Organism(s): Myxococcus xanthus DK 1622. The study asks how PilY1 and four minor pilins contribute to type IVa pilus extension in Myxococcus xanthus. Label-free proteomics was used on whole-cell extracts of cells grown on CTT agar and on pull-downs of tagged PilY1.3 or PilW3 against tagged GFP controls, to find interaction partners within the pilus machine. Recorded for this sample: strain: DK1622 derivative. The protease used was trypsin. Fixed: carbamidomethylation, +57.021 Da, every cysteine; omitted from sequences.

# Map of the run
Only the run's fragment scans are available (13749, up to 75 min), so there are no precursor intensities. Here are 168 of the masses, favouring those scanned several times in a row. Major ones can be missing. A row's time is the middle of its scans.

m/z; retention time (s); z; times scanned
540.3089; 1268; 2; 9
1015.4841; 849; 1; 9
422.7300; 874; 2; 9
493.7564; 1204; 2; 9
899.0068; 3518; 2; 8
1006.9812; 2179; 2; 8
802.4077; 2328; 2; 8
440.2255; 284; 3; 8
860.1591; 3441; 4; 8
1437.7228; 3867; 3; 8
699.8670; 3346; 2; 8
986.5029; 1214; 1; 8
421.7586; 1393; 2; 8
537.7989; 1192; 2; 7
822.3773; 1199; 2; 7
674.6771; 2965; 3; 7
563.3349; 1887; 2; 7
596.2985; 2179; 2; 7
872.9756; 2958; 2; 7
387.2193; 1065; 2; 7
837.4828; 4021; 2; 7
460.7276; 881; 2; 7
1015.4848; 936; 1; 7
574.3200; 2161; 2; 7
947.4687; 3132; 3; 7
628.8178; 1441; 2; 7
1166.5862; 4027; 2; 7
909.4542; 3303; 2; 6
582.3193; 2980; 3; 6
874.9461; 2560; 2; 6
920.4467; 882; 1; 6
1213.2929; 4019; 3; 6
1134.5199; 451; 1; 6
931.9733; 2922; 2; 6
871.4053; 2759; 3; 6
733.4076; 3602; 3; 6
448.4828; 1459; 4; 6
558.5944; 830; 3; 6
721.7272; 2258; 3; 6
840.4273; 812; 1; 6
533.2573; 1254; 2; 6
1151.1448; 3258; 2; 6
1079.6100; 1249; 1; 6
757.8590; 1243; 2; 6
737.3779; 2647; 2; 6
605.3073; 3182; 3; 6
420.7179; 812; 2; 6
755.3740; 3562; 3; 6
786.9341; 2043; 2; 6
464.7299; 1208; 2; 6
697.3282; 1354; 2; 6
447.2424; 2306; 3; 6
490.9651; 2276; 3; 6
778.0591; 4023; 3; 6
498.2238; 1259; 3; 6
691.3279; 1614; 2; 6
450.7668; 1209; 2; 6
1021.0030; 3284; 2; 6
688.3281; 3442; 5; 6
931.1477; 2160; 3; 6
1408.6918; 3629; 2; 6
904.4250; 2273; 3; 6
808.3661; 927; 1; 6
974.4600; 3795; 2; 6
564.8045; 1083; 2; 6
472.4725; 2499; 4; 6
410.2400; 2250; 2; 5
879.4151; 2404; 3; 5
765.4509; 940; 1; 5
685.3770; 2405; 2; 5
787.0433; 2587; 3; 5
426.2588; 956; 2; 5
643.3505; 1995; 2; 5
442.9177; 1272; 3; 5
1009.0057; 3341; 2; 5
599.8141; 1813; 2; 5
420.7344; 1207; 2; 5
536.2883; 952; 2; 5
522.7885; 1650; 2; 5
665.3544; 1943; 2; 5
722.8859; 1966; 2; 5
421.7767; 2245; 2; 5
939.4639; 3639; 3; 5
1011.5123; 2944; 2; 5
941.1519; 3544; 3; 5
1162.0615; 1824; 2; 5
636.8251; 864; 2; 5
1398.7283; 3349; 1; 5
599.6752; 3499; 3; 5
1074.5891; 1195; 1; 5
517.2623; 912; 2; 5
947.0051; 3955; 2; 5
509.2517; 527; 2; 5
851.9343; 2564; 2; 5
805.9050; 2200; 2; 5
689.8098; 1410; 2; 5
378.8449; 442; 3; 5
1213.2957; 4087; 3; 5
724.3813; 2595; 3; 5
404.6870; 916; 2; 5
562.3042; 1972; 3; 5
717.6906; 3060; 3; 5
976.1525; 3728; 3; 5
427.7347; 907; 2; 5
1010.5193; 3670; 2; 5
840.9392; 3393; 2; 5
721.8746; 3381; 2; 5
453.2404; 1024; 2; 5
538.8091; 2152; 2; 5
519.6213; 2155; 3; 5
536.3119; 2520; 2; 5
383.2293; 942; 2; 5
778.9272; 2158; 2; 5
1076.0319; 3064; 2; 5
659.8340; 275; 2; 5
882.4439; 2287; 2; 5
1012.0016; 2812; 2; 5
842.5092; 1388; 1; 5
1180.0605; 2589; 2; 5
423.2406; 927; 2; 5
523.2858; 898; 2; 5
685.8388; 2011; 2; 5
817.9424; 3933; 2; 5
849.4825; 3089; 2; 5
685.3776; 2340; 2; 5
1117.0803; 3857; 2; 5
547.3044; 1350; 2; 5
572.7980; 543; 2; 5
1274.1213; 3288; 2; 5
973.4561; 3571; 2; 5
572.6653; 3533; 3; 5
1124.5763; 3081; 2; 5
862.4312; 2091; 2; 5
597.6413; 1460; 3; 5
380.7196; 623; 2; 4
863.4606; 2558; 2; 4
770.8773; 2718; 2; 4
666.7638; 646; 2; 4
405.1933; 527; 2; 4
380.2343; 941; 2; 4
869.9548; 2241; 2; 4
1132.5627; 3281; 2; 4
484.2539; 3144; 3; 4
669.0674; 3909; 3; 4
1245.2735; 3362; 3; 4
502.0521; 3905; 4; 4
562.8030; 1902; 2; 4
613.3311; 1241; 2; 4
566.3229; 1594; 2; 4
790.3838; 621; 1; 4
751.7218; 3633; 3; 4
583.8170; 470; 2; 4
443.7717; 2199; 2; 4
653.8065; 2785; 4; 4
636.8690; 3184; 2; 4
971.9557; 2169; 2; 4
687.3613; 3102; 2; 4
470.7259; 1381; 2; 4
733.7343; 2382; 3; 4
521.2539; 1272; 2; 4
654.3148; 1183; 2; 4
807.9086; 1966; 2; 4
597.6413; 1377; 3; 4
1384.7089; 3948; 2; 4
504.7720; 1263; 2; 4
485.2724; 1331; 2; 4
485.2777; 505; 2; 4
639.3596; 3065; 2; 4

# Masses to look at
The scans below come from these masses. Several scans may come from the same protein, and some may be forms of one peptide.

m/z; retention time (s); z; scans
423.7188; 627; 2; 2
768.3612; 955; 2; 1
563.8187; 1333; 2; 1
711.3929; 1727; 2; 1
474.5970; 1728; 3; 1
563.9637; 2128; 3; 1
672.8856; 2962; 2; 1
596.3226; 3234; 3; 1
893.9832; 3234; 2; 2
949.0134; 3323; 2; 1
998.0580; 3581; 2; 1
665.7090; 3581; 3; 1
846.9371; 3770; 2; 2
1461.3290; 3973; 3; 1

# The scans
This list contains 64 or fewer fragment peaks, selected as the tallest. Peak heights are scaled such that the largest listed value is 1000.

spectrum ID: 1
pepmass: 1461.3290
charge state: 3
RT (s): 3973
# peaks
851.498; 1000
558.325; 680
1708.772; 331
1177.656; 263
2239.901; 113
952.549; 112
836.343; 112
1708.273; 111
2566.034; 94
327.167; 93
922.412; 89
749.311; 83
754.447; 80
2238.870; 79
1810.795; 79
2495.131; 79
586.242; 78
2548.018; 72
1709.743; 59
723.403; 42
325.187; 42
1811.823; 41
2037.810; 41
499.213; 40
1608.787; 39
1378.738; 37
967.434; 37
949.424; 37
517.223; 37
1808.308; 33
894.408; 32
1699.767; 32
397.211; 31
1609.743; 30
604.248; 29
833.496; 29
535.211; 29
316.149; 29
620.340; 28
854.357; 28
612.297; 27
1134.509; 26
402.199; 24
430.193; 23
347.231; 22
Assignments: 347.231 [y3 +LSK], 558.325 [y5 +PN], 754.447 [y7 +PV], 851.498 [y8 +P], 952.549 [y9 +T], 1177.656 [y11 +PQ], 1378.738 [y13 +SN], 1608.787 [y15 +DD], 1708.273 [y29 2+], 1808.308 [y31 2+ +SI], 316.149 [b3 +DVT], 430.193 [b5 +GG], 517.223 [b6 +S], 604.248 [b7 +S], 854.357 [b9 +YS], 967.434 [b10 +I], 833.496 [y8-H2O], 1699.767 [y29-NH3 2+], 499.213 [b6-H2O], 586.242 [b7-H2O], 749.311 [b8-H2O], 836.343 [b9-H2O], 949.424 [b10-H2O], 402.199 [a5], 325.187 [int PNL], 327.167 [int PQT], 620.340 [int PQTPPV], 1708.772 [y29 2+ isotope]
Proposed sequence: DVTGGSSYSIPTEYFFHPDTFYFDDDSNPQTPPVPNLSK 90%
From: Lipoprotein (MXAN_3103, Q1D7R7)

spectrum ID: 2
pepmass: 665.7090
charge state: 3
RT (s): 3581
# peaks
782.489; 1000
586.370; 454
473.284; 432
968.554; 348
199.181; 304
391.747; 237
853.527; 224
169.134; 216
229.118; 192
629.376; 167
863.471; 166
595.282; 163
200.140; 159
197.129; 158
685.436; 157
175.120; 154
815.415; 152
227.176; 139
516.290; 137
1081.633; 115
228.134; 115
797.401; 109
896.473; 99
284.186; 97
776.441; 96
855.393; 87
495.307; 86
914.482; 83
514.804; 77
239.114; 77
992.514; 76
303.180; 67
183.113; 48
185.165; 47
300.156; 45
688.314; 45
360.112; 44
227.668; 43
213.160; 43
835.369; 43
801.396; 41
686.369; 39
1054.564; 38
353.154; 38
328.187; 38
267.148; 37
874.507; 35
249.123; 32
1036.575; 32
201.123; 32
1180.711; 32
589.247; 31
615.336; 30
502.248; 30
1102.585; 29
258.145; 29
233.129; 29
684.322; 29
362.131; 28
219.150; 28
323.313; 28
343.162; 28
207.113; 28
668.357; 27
Assignments: 175.120 [y1 +R], 303.180 [y2 +Q], 473.284 [y4 +GL], 586.370 [y5 +L], 685.436 [y6 +V], 782.489 [y7 +P], 391.747 [y7 2+], 853.527 [y8 +A], 968.554 [y9 +D], 1081.633 [y10 +I], 1180.711 [y11 +V], 227.176 [b2 +LL], 615.336 [b6], 686.369 [b7 +A], 815.415 [b8 +E], 914.482 [b9 +V], 668.357 [b7-H2O], 797.401 [b8-H2O], 896.473 [b9-H2O], 199.181 [a2], 169.134 [int PV-CO], 185.165 [int VI-CO], 197.129 [int PV], 201.123 [int EV-CO], 213.160 [int VI], 229.118 [int EV], 300.156 [int AEV], 328.187 [int VID]
Proposed sequence: LLTTDAAEVIDAPVLGLQR 99%
From: Uncharacterized protein (MXAN_6819, Q1CXD7)

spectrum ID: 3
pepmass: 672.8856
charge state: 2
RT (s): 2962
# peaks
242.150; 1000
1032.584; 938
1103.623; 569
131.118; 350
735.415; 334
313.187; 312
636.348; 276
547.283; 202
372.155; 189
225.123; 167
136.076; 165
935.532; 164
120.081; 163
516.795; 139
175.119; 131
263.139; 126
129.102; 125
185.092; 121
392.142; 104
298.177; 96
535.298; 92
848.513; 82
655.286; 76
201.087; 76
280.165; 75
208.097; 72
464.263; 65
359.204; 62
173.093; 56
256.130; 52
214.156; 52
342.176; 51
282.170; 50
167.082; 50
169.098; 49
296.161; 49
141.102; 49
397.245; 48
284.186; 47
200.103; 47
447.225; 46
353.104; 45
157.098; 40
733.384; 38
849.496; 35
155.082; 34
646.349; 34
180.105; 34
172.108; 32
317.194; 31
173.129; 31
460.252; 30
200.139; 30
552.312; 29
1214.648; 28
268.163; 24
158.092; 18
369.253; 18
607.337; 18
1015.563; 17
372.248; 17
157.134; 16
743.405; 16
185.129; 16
Assignments: 175.119 [y1 +R], 317.194 [y3 +AA], 464.263 [y4 +F], 535.298 [y5 +A], 636.348 [y6 +T], 735.415 [y7 +V], 935.532 [y9 +SI], 1032.584 [y10 +P], 516.795 [y10 2+], 1103.623 [y11 +A], 552.312 [y11 2+], 242.150 [b2 +LQ], 313.187 [b3 +A], 158.092 [y1-NH3], 359.204 [y7-H2O 2+], 1015.563 [y10-NH3], 1214.648 [y12-NH3], 607.337 [y12-H2O 2+], 225.123 [b2-NH3], 296.161 [b3-NH3], 214.156 [a2], 141.102 [int AP-CO], 155.082 [int TA-H2O], 157.098 [int PS-CO], 167.082 [int PS-H2O], 169.098 [int AP], 172.108 [int QA-CO], 173.093 [int TA], 185.092 [int PS], 200.103 [int QA], 256.130 [int APS], 280.165 [int PSI-H2O], 298.177 [int PSI], 397.245 [int PSIV], 120.081 [immonium F]
Proposed sequence: LQAPSIVTAFAAR 99%
From: Lipoprotein (MXAN_3103, Q1D7R7)

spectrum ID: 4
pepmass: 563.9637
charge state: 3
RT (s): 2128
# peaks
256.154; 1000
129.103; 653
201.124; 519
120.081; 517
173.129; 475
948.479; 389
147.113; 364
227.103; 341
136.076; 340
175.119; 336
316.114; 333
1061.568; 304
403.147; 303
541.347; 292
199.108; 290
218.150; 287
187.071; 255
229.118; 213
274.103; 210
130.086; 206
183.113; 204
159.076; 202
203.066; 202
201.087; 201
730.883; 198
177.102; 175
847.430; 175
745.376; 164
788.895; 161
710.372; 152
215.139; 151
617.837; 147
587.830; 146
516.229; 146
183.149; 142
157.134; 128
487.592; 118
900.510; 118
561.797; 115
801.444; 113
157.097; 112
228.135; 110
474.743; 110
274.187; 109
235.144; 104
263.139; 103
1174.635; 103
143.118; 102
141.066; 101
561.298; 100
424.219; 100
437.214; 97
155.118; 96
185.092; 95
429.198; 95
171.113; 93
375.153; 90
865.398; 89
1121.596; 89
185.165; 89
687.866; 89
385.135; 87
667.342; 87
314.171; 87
Assignments: 147.113 [y1 +K], 218.150 [y2 +A], 710.372 [y6], 847.430 [y7 +H], 424.219 [y7 2+], 948.479 [y8 +T], 474.743 [y8 2+], 1061.568 [y9 +I], 1174.635 [y10 +I], 587.830 [y10 2+], 687.866 [y12 2+ +AE], 745.376 [y13 2+ +D], 788.895 [y14 2+ +S], 201.124 [b2 +LS], 516.229 [b5 +DAE], 129.103 [y1-H2O], 130.086 [y1-NH3], 183.113 [b2-H2O], 173.129 [a2], 274.103 [int SDA], 314.171 [int AEI], 316.114 [int DAE], 403.147 [int SDAE], 429.198 [int DAEI], 136.076 [immonium Y]
Proposed sequence: LSDAEIITHYETVAK 99%
From: Dihydrodipicolinate synthase family protein (MXAN_6731, Q1CXM5)

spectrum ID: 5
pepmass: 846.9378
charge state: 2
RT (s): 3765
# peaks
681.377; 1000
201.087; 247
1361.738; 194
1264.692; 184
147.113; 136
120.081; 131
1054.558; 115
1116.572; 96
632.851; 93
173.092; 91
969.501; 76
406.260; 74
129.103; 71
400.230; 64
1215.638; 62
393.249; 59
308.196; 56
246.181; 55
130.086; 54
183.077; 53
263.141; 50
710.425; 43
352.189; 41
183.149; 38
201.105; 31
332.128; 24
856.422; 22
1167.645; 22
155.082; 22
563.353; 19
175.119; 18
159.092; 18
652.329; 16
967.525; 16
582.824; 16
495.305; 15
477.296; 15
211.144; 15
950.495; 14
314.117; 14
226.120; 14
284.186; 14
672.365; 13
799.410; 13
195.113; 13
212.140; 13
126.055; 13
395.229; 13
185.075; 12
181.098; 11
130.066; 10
Assignments: 147.113 [y1 +K], 246.181 [y2 +V], 393.249 [y3 +F], 563.353 [y5 +GL], 710.425 [y6 +F], 967.525 [y8 +QE], 1054.558 [y9 +S], 1167.645 [y10 +L], 1264.692 [y11 +P], 632.851 [y11 2+], 1361.738 [y12 +P], 681.377 [y12 2+], 201.087 [b2 +EA], 332.128 [b3 +M], 129.103 [y1-H2O], 130.086 [y1-NH3], 950.495 [y8-NH3], 183.077 [b2-H2O], 314.117 [b3-H2O], 173.092 [a2], 183.149 [int PL-CO], 195.113 [int PP], 211.144 [int PL], 308.196 [int PPL], 395.229 [int PPLS], 652.329 [int PPLSQE], 120.081 [immonium F]
Proposed sequence: EAMPPLSQEFGLFVK 99%
From: Type II secretion system protein F domain protein (MXAN_4651, Q1D3F6)

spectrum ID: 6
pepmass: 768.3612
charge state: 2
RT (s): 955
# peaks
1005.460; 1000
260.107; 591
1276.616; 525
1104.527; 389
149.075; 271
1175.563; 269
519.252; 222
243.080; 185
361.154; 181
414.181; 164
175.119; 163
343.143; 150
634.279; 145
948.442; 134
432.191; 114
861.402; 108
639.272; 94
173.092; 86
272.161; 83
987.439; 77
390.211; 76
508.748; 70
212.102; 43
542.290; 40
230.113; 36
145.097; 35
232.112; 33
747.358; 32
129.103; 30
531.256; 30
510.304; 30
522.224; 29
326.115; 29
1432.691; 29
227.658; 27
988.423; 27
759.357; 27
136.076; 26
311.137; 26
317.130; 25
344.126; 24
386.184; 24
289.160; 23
Assignments: 175.119 [y1 +R], 289.160 [y2 +N], 390.211 [y3 +T], 519.252 [y4 +E], 634.279 [y5 +D], 747.358 [y6 +I], 861.402 [y7 +N], 948.442 [y8 +S], 1005.460 [y9 +G], 1104.527 [y10 +V], 1175.563 [y11 +A], 1276.616 [y12 +T], 260.107 [b2 +MQ], 361.154 [b3 +T], 432.191 [b4 +A], 531.256 [b5 +V], 988.423 [y9-NH3], 243.080 [b2-NH3], 343.143 [b3-H2O], 344.126 [b3-NH3], 414.181 [b4-H2O], 232.112 [a2], 759.357 [parent-H2O 2+], 145.097 [int TA-CO], 173.092 [int TA], 212.102 [int QT-H2O], 230.113 [int QT], 272.161 [int TAV]
Proposed sequence: MQTAVGSNIDETNR 99%
From: Efflux transporter, AcrB/AcrD/AcrF family, inner membrane component (MXAN_3903, Q1D5J0)

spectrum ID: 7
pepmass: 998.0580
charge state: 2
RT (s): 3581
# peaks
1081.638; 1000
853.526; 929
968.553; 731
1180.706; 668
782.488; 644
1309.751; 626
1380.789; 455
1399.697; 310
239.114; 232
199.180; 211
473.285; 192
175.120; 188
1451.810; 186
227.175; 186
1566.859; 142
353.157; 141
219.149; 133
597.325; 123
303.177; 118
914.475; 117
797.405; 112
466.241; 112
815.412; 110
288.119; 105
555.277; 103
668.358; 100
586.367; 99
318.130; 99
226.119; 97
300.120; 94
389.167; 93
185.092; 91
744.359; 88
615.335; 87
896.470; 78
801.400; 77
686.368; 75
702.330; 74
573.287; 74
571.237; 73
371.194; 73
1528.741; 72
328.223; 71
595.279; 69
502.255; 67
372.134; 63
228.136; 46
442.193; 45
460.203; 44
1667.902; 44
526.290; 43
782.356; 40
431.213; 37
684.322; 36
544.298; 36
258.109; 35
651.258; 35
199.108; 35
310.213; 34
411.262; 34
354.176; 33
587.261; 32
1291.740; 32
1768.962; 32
The same neutral mass as scan 2, at another charge and at about the same time. Shared peaks include scan 2's y2, y4, y5, y7, y8, y9, y10 and y11.
Assignments: 175.120 [y1 +R], 303.177 [y2 +Q], 473.285 [y4 +GL], 586.367 [y5 +L], 782.488 [y7 +PV], 853.526 [y8 +A], 968.553 [y9 +D], 1081.638 [y10 +I], 1180.706 [y11 +V], 1309.751 [y12 +E], 1380.789 [y13 +A], 1451.810 [y14 +A], 1566.859 [y15 +D], 1667.902 [y16 +T], 1768.962 [y17 +T], 227.175 [b2 +LL], 328.223 [b3 +T], 544.298 [b5 +TD], 615.335 [b6 +A], 686.368 [b7 +A], 815.412 [b8 +E], 914.475 [b9 +V], 1291.740 [y12-H2O], 310.213 [b3-H2O], 411.262 [b4-H2O], 526.290 [b5-H2O], 597.325 [b6-H2O], 668.358 [b7-H2O], 797.405 [b8-H2O], 896.470 [b9-H2O], 199.180 [a2], 258.109 [int DAA], 288.119 [int TDA], 300.120 [int TTD-H2O], 318.130 [int TTD], 371.194 [int AAEV], 389.167 [int TTDA], 431.213 [int LTTD]
Proposed sequence: LLTTDAAEVIDAPVLGLQR 99%
From: Uncharacterized protein (MXAN_6819, Q1CXD7)

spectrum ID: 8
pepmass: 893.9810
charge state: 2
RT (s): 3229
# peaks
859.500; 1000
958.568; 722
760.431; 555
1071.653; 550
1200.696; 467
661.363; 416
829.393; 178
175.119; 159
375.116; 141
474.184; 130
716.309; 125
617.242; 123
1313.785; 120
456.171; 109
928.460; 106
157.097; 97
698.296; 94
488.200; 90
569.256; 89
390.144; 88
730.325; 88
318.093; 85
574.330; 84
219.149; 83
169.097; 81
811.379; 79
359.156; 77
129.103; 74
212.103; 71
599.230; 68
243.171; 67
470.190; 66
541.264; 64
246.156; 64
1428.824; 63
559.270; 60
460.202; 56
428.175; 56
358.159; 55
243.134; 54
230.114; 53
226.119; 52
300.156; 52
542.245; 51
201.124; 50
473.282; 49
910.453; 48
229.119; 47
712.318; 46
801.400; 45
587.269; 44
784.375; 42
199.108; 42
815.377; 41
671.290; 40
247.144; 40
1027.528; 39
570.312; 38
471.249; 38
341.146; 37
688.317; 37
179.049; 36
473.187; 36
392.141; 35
Assignments: 175.119 [y1 +R], 246.156 [y2 +A], 473.282 [y4 +NI], 574.330 [y5 +T], 661.363 [y6 +S], 760.431 [y7 +V], 859.500 [y8 +V], 958.568 [y9 +V], 1071.653 [y10 +L], 1200.696 [y11 +E], 1313.785 [y12 +L], 157.097 [b2 +VG], 359.156 [b4 +SD], 474.184 [b5 +D], 587.269 [b6 +L], 716.309 [b7 +E], 829.393 [b8 +L], 928.460 [b9 +V], 1027.528 [b10 +V], 226.119 [b3-H2O], 341.146 [b4-H2O], 456.171 [b5-H2O], 569.256 [b6-H2O], 698.296 [b7-H2O], 811.379 [b8-H2O], 910.453 [b9-H2O], 129.103 [a2], 559.270 [a6], 688.317 [a7], 801.400 [a8], 201.124 [int DL-CO], 229.119 [int DL], 243.134 [int LE], 318.093 [int SDD], 358.159 [int DLE], 375.116 [int GSDD], 473.187 [int DDLE]
Proposed sequence: VGSDDLELVVVSTNIAR 99%
From: Type II secretion system protein F domain protein (MXAN_4651, Q1D3F6)

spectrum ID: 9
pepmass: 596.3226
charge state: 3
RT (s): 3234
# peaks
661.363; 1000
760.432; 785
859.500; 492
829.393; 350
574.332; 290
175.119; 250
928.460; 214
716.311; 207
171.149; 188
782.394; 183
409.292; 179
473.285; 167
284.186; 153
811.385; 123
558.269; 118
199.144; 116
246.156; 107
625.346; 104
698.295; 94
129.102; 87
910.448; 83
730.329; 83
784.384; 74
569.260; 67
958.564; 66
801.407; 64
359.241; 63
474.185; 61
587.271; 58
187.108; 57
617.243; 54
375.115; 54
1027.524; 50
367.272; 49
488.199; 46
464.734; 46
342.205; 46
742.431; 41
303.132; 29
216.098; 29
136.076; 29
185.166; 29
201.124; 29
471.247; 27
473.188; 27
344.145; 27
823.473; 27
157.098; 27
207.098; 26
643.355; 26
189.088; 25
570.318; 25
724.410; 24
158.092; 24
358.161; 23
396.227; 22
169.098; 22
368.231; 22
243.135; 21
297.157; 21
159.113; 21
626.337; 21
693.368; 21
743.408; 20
Same neutral mass as scan 8, at another charge and at about the same time. Recurring here: scan 8's y1, y2, y4, y5, y6, y7, y8 and y9.
Assignments: 175.119 [y1 +R], 246.156 [y2 +A], 359.241 [y3 +I], 473.285 [y4 +N], 574.332 [y5 +T], 661.363 [y6 +S], 760.432 [y7 +V], 859.500 [y8 +V], 958.564 [y9 +V], 157.098 [b2 +VG], 474.185 [b5 +SDD], 587.271 [b6 +L], 716.311 [b7 +E], 829.393 [b8 +L], 928.460 [b9 +V], 1027.524 [b10 +V], 158.092 [y1-NH3], 643.355 [y6-H2O], 743.408 [y7-NH3], 569.260 [b6-H2O], 698.295 [b7-H2O], 811.385 [b8-H2O], 910.448 [b9-H2O], 129.102 [a2], 159.113 [int VS-CO], 169.098 [int VS-H2O], 171.149 [int VV-CO], 187.108 [int VS], 189.088 [int ST], 199.144 [int VV], 216.098 [int TN], 243.135 [int LE], 303.132 [int STN], 342.205 [int ELV], 344.145 [int DDL], 358.161 [int DLE], 375.115 [int GSDD], 471.247 [int DLEL], 473.188 [int DDLE]
Proposed sequence: VGSDDLELVVVSTNIAR 99%
From: Type II secretion system protein F domain protein (MXAN_4651, Q1D3F6)

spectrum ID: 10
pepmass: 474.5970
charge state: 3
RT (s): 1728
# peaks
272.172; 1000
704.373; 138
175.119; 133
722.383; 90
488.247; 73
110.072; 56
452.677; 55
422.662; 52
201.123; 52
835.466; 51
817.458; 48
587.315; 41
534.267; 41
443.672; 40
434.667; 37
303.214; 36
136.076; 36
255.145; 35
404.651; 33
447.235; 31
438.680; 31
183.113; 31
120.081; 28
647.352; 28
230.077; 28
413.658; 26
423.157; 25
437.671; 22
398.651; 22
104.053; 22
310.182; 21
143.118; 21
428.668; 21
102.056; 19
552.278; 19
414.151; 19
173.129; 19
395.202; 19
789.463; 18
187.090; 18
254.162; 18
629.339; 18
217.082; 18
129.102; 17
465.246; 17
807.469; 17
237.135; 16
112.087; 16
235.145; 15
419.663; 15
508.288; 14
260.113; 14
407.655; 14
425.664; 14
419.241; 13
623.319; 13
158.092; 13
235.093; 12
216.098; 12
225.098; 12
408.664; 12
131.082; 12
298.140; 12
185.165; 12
Assignments: 175.119 [y1 +R], 272.172 [y2 +P], 488.247 [y4 +TD], 587.315 [y5 +V], 465.246 [b4], 552.278 [b5 +S], 722.383 [b7 +LG], 835.466 [b8 +L], 158.092 [y1-NH3], 254.162 [y2-H2O], 255.145 [y2-NH3], 447.235 [b4-H2O], 534.267 [b5-H2O], 647.352 [b6-H2O], 704.373 [b7-H2O], 817.458 [b8-H2O], 102.056 [a1], 201.123 [a2], 807.469 [a8], 217.082 [int TD], 225.098 [int HS], 237.135 [int VH], 395.202 [int HSLG], 110.072 [immonium H], 112.087 [immonium R-NH3]
Proposed sequence: EVVHSLGLVTDPR 99%
From: Tryptophan halogenase (MXAN_1285, Q1DCT1)

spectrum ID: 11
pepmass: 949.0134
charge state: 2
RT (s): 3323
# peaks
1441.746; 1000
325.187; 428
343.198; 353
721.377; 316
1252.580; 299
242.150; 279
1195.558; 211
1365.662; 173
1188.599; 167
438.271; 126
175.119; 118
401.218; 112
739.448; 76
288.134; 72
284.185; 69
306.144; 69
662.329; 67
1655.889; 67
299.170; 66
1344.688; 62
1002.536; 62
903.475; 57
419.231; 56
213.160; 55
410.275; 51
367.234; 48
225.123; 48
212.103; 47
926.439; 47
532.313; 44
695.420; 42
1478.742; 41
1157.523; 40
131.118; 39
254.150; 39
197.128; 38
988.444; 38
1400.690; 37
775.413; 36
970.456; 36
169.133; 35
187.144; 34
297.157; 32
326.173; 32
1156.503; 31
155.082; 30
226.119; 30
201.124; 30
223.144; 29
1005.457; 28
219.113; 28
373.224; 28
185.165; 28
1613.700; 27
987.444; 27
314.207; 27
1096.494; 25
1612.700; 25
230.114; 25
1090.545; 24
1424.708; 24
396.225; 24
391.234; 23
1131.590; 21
Assignments: 175.119 [y1 +R], 662.329 [y6], 775.413 [y7 +L], 903.475 [y8 +Q], 1002.536 [y9 +V], 1131.590 [y10 +E], 1188.599 [y11 +G], 1344.688 [y13 +GV], 1441.746 [y14 +P], 721.377 [y14 2+], 1655.889 [y16 +TI], 242.150 [b2 +LQ], 343.198 [b3 +T], 1424.708 [y14-NH3], 225.123 [b2-NH3], 325.187 [b3-H2O], 326.173 [b3-NH3], 438.271 [b4-H2O], 155.082 [int PG], 212.103 [int QT-H2O], 230.114 [int QT], 254.150 [int PGV], 299.170 [int QLG], 367.234 [int IPGV]
Proposed sequence: LQTIPGVGEVQLGGMLER 99%
From: Efflux transporter, AcrB/AcrD/AcrF family, inner membrane component (MXAN_3903, Q1D5J0)

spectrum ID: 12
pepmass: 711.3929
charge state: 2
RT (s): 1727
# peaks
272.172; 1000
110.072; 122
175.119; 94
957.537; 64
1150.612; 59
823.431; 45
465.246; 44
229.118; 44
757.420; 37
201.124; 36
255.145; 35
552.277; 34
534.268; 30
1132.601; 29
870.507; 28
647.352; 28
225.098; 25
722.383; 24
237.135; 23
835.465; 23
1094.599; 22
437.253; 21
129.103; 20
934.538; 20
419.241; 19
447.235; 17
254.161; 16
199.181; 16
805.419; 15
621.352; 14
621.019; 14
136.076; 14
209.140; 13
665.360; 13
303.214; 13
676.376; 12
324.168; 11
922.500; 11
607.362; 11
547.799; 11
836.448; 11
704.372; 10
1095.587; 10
The same neutral mass as scan 10, at another charge and at about the same time. Recurring here: that scan's b4, b5, b7, b8, y1 and y2.
Assignments: 175.119 [y1 +R], 272.172 [y2 +P], 757.420 [y7], 870.507 [y8 +L], 957.537 [y9 +S], 1094.599 [y10 +H], 547.799 [y10 2+], 229.118 [b2 +EV], 465.246 [b4 +VH], 552.277 [b5 +S], 665.360 [b6 +L], 722.383 [b7 +G], 835.465 [b8 +L], 934.538 [b9 +V], 1150.612 [b11 +TD], 254.161 [y2-H2O], 255.145 [y2-NH3], 447.235 [b4-H2O], 534.268 [b5-H2O], 647.352 [b6-H2O], 704.372 [b7-H2O], 1132.601 [b11-H2O], 201.124 [a2], 437.253 [a4], 209.140 [int VH-CO], 225.098 [int HS], 237.135 [int VH], 324.168 [int VHS], 110.072 [immonium H]
Proposed sequence: EVVHSLGLVTDPR 99%
From: Tryptophan halogenase (MXAN_1285, Q1DCT1)

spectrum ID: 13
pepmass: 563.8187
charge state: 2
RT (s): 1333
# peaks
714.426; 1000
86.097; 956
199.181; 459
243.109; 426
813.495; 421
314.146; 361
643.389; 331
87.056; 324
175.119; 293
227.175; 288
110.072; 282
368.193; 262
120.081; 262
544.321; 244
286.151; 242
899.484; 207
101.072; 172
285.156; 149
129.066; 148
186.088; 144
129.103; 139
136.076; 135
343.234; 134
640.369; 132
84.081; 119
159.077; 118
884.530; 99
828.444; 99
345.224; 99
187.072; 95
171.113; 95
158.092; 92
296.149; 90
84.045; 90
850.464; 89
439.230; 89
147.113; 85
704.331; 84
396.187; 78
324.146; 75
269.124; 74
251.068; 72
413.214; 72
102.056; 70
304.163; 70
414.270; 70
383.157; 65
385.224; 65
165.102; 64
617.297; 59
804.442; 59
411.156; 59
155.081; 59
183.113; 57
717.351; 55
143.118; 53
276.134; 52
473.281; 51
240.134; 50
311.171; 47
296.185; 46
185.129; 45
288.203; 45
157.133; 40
Assignments: 175.119 [y1 +R], 288.203 [y2 +I], 345.224 [y3 +G], 473.281 [y4 +Q], 544.321 [y5 +A], 643.389 [y6 +V], 714.426 [y7 +A], 813.495 [y8 +V], 884.530 [y9 +A], 129.066 [b2 +GA], 243.109 [b3 +N], 314.146 [b4 +A], 413.214 [b5 +V], 158.092 [y1-NH3], 396.187 [b5-NH3], 101.072 [a2], 286.151 [a4], 143.118 [int AV-CO], 171.113 [int AV], 186.088 [int AN], 285.156 [int NAV], 84.045 [immonium Q-NH3], 86.097 [immonium L/I], 87.056 [immonium N]
Proposed sequence: GANAVAVAQGIR 99%
From: Efflux transporter, AcrB/AcrD/AcrF family, inner membrane component (MXAN_3903, Q1D5J0)
Likely also present: ILASTPEAPVK (2+, m/z 563.33): 147.113 [y1], 227.175 [b2], 343.234 [y3], 414.270 [y4], 640.369 [y6], 828.444 [y8], 899.484 [y9]

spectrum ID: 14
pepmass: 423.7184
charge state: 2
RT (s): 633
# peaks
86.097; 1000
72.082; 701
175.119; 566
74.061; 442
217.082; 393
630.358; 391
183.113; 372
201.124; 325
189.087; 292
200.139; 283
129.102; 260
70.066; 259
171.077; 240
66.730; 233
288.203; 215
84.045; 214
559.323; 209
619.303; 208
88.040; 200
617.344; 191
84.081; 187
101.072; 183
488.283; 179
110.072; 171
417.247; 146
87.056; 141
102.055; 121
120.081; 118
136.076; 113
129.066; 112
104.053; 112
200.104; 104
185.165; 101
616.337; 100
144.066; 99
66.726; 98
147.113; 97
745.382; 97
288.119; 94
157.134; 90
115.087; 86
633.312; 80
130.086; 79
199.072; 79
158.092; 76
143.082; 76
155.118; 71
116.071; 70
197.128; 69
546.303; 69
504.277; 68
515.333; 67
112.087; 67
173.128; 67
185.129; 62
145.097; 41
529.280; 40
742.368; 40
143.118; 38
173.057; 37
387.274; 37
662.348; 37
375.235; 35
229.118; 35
Assignments: 175.119 [y1 +R], 288.203 [y2 +L], 417.247 [y3 +E], 488.283 [y4 +A], 559.323 [y5 +A], 630.358 [y6 +A], 745.382 [y7 +D], 217.082 [b2 +TD], 288.119 [b3 +A], 158.092 [y1-NH3], 199.072 [b2-H2O], 74.061 [a1], 189.087 [a2], 84.045 [immonium E-H2O], 86.097 [immonium L/I], 88.040 [immonium D], 102.055 [immonium E], 112.087 [immonium R-NH3]
Proposed sequence: TDAAAELR 99%
From: non-specific serine/threonine protein kinase (MXAN_4841, Q1D2X1)

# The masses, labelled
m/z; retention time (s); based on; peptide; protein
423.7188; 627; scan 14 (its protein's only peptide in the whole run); TDAAAELR; non-specific serine/threonine protein kinase (Q1D2X1) (rests on one peptide)
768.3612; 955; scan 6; MQTAVGSNIDETNR; Efflux transporter, AcrB/AcrD/AcrF family, inner membrane component (Q1D5J0)
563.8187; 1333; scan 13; GANAVAVAQGIR; Efflux transporter, AcrB/AcrD/AcrF family, inner membrane component (Q1D5J0)
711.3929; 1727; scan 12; EVVHSLGLVTDPR; Tryptophan halogenase (Q1DCT1)
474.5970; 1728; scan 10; EVVHSLGLVTDPR; Tryptophan halogenase (Q1DCT1)
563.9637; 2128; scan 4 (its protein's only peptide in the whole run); LSDAEIITHYETVAK; Dihydrodipicolinate synthase family protein (Q1CXM5) (rests on one peptide)
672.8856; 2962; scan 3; LQAPSIVTAFAAR; Lipoprotein (Q1D7R7)
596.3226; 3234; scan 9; VGSDDLELVVVSTNIAR; Type II secretion system protein F domain protein (Q1D3F6)
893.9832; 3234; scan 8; VGSDDLELVVVSTNIAR; Type II secretion system protein F domain protein (Q1D3F6)
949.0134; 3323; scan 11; LQTIPGVGEVQLGGMLER; Efflux transporter, AcrB/AcrD/AcrF family, inner membrane component (Q1D5J0)
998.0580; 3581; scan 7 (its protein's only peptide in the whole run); LLTTDAAEVIDAPVLGLQR; Uncharacterized protein (Q1CXD7) (rests on one peptide)
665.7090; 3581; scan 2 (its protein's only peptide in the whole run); LLTTDAAEVIDAPVLGLQR; Uncharacterized protein (Q1CXD7) (rests on one peptide)
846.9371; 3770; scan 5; EAMPPLSQEFGLFVK; Type II secretion system protein F domain protein (Q1D3F6)
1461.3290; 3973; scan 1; DVTGGSSYSIPTEYFFHPDTFYFDDDSNPQTPPVPNLSK; Lipoprotein (Q1D7R7)

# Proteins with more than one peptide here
- Scans 1 and 3: 2 peptides of Lipoprotein (MXAN_3103, Q1D7R7). These scans cover residues 137-149 and 556-594 of its 694 residues.
- Scans 5, 8 and 9: 2 peptides of Type II secretion system protein F domain protein (MXAN_4651, Q1D3F6). These scans cover residues 137-151 and 170-186 of its 281 residues.
- Scans 6, 11 and 13: 3 peptides of Efflux transporter, AcrB/AcrD/AcrF family, inner membrane component (MXAN_3903, Q1D5J0). These scans cover residues 164-181, 288-299 and 562-575 of its 1041 residues.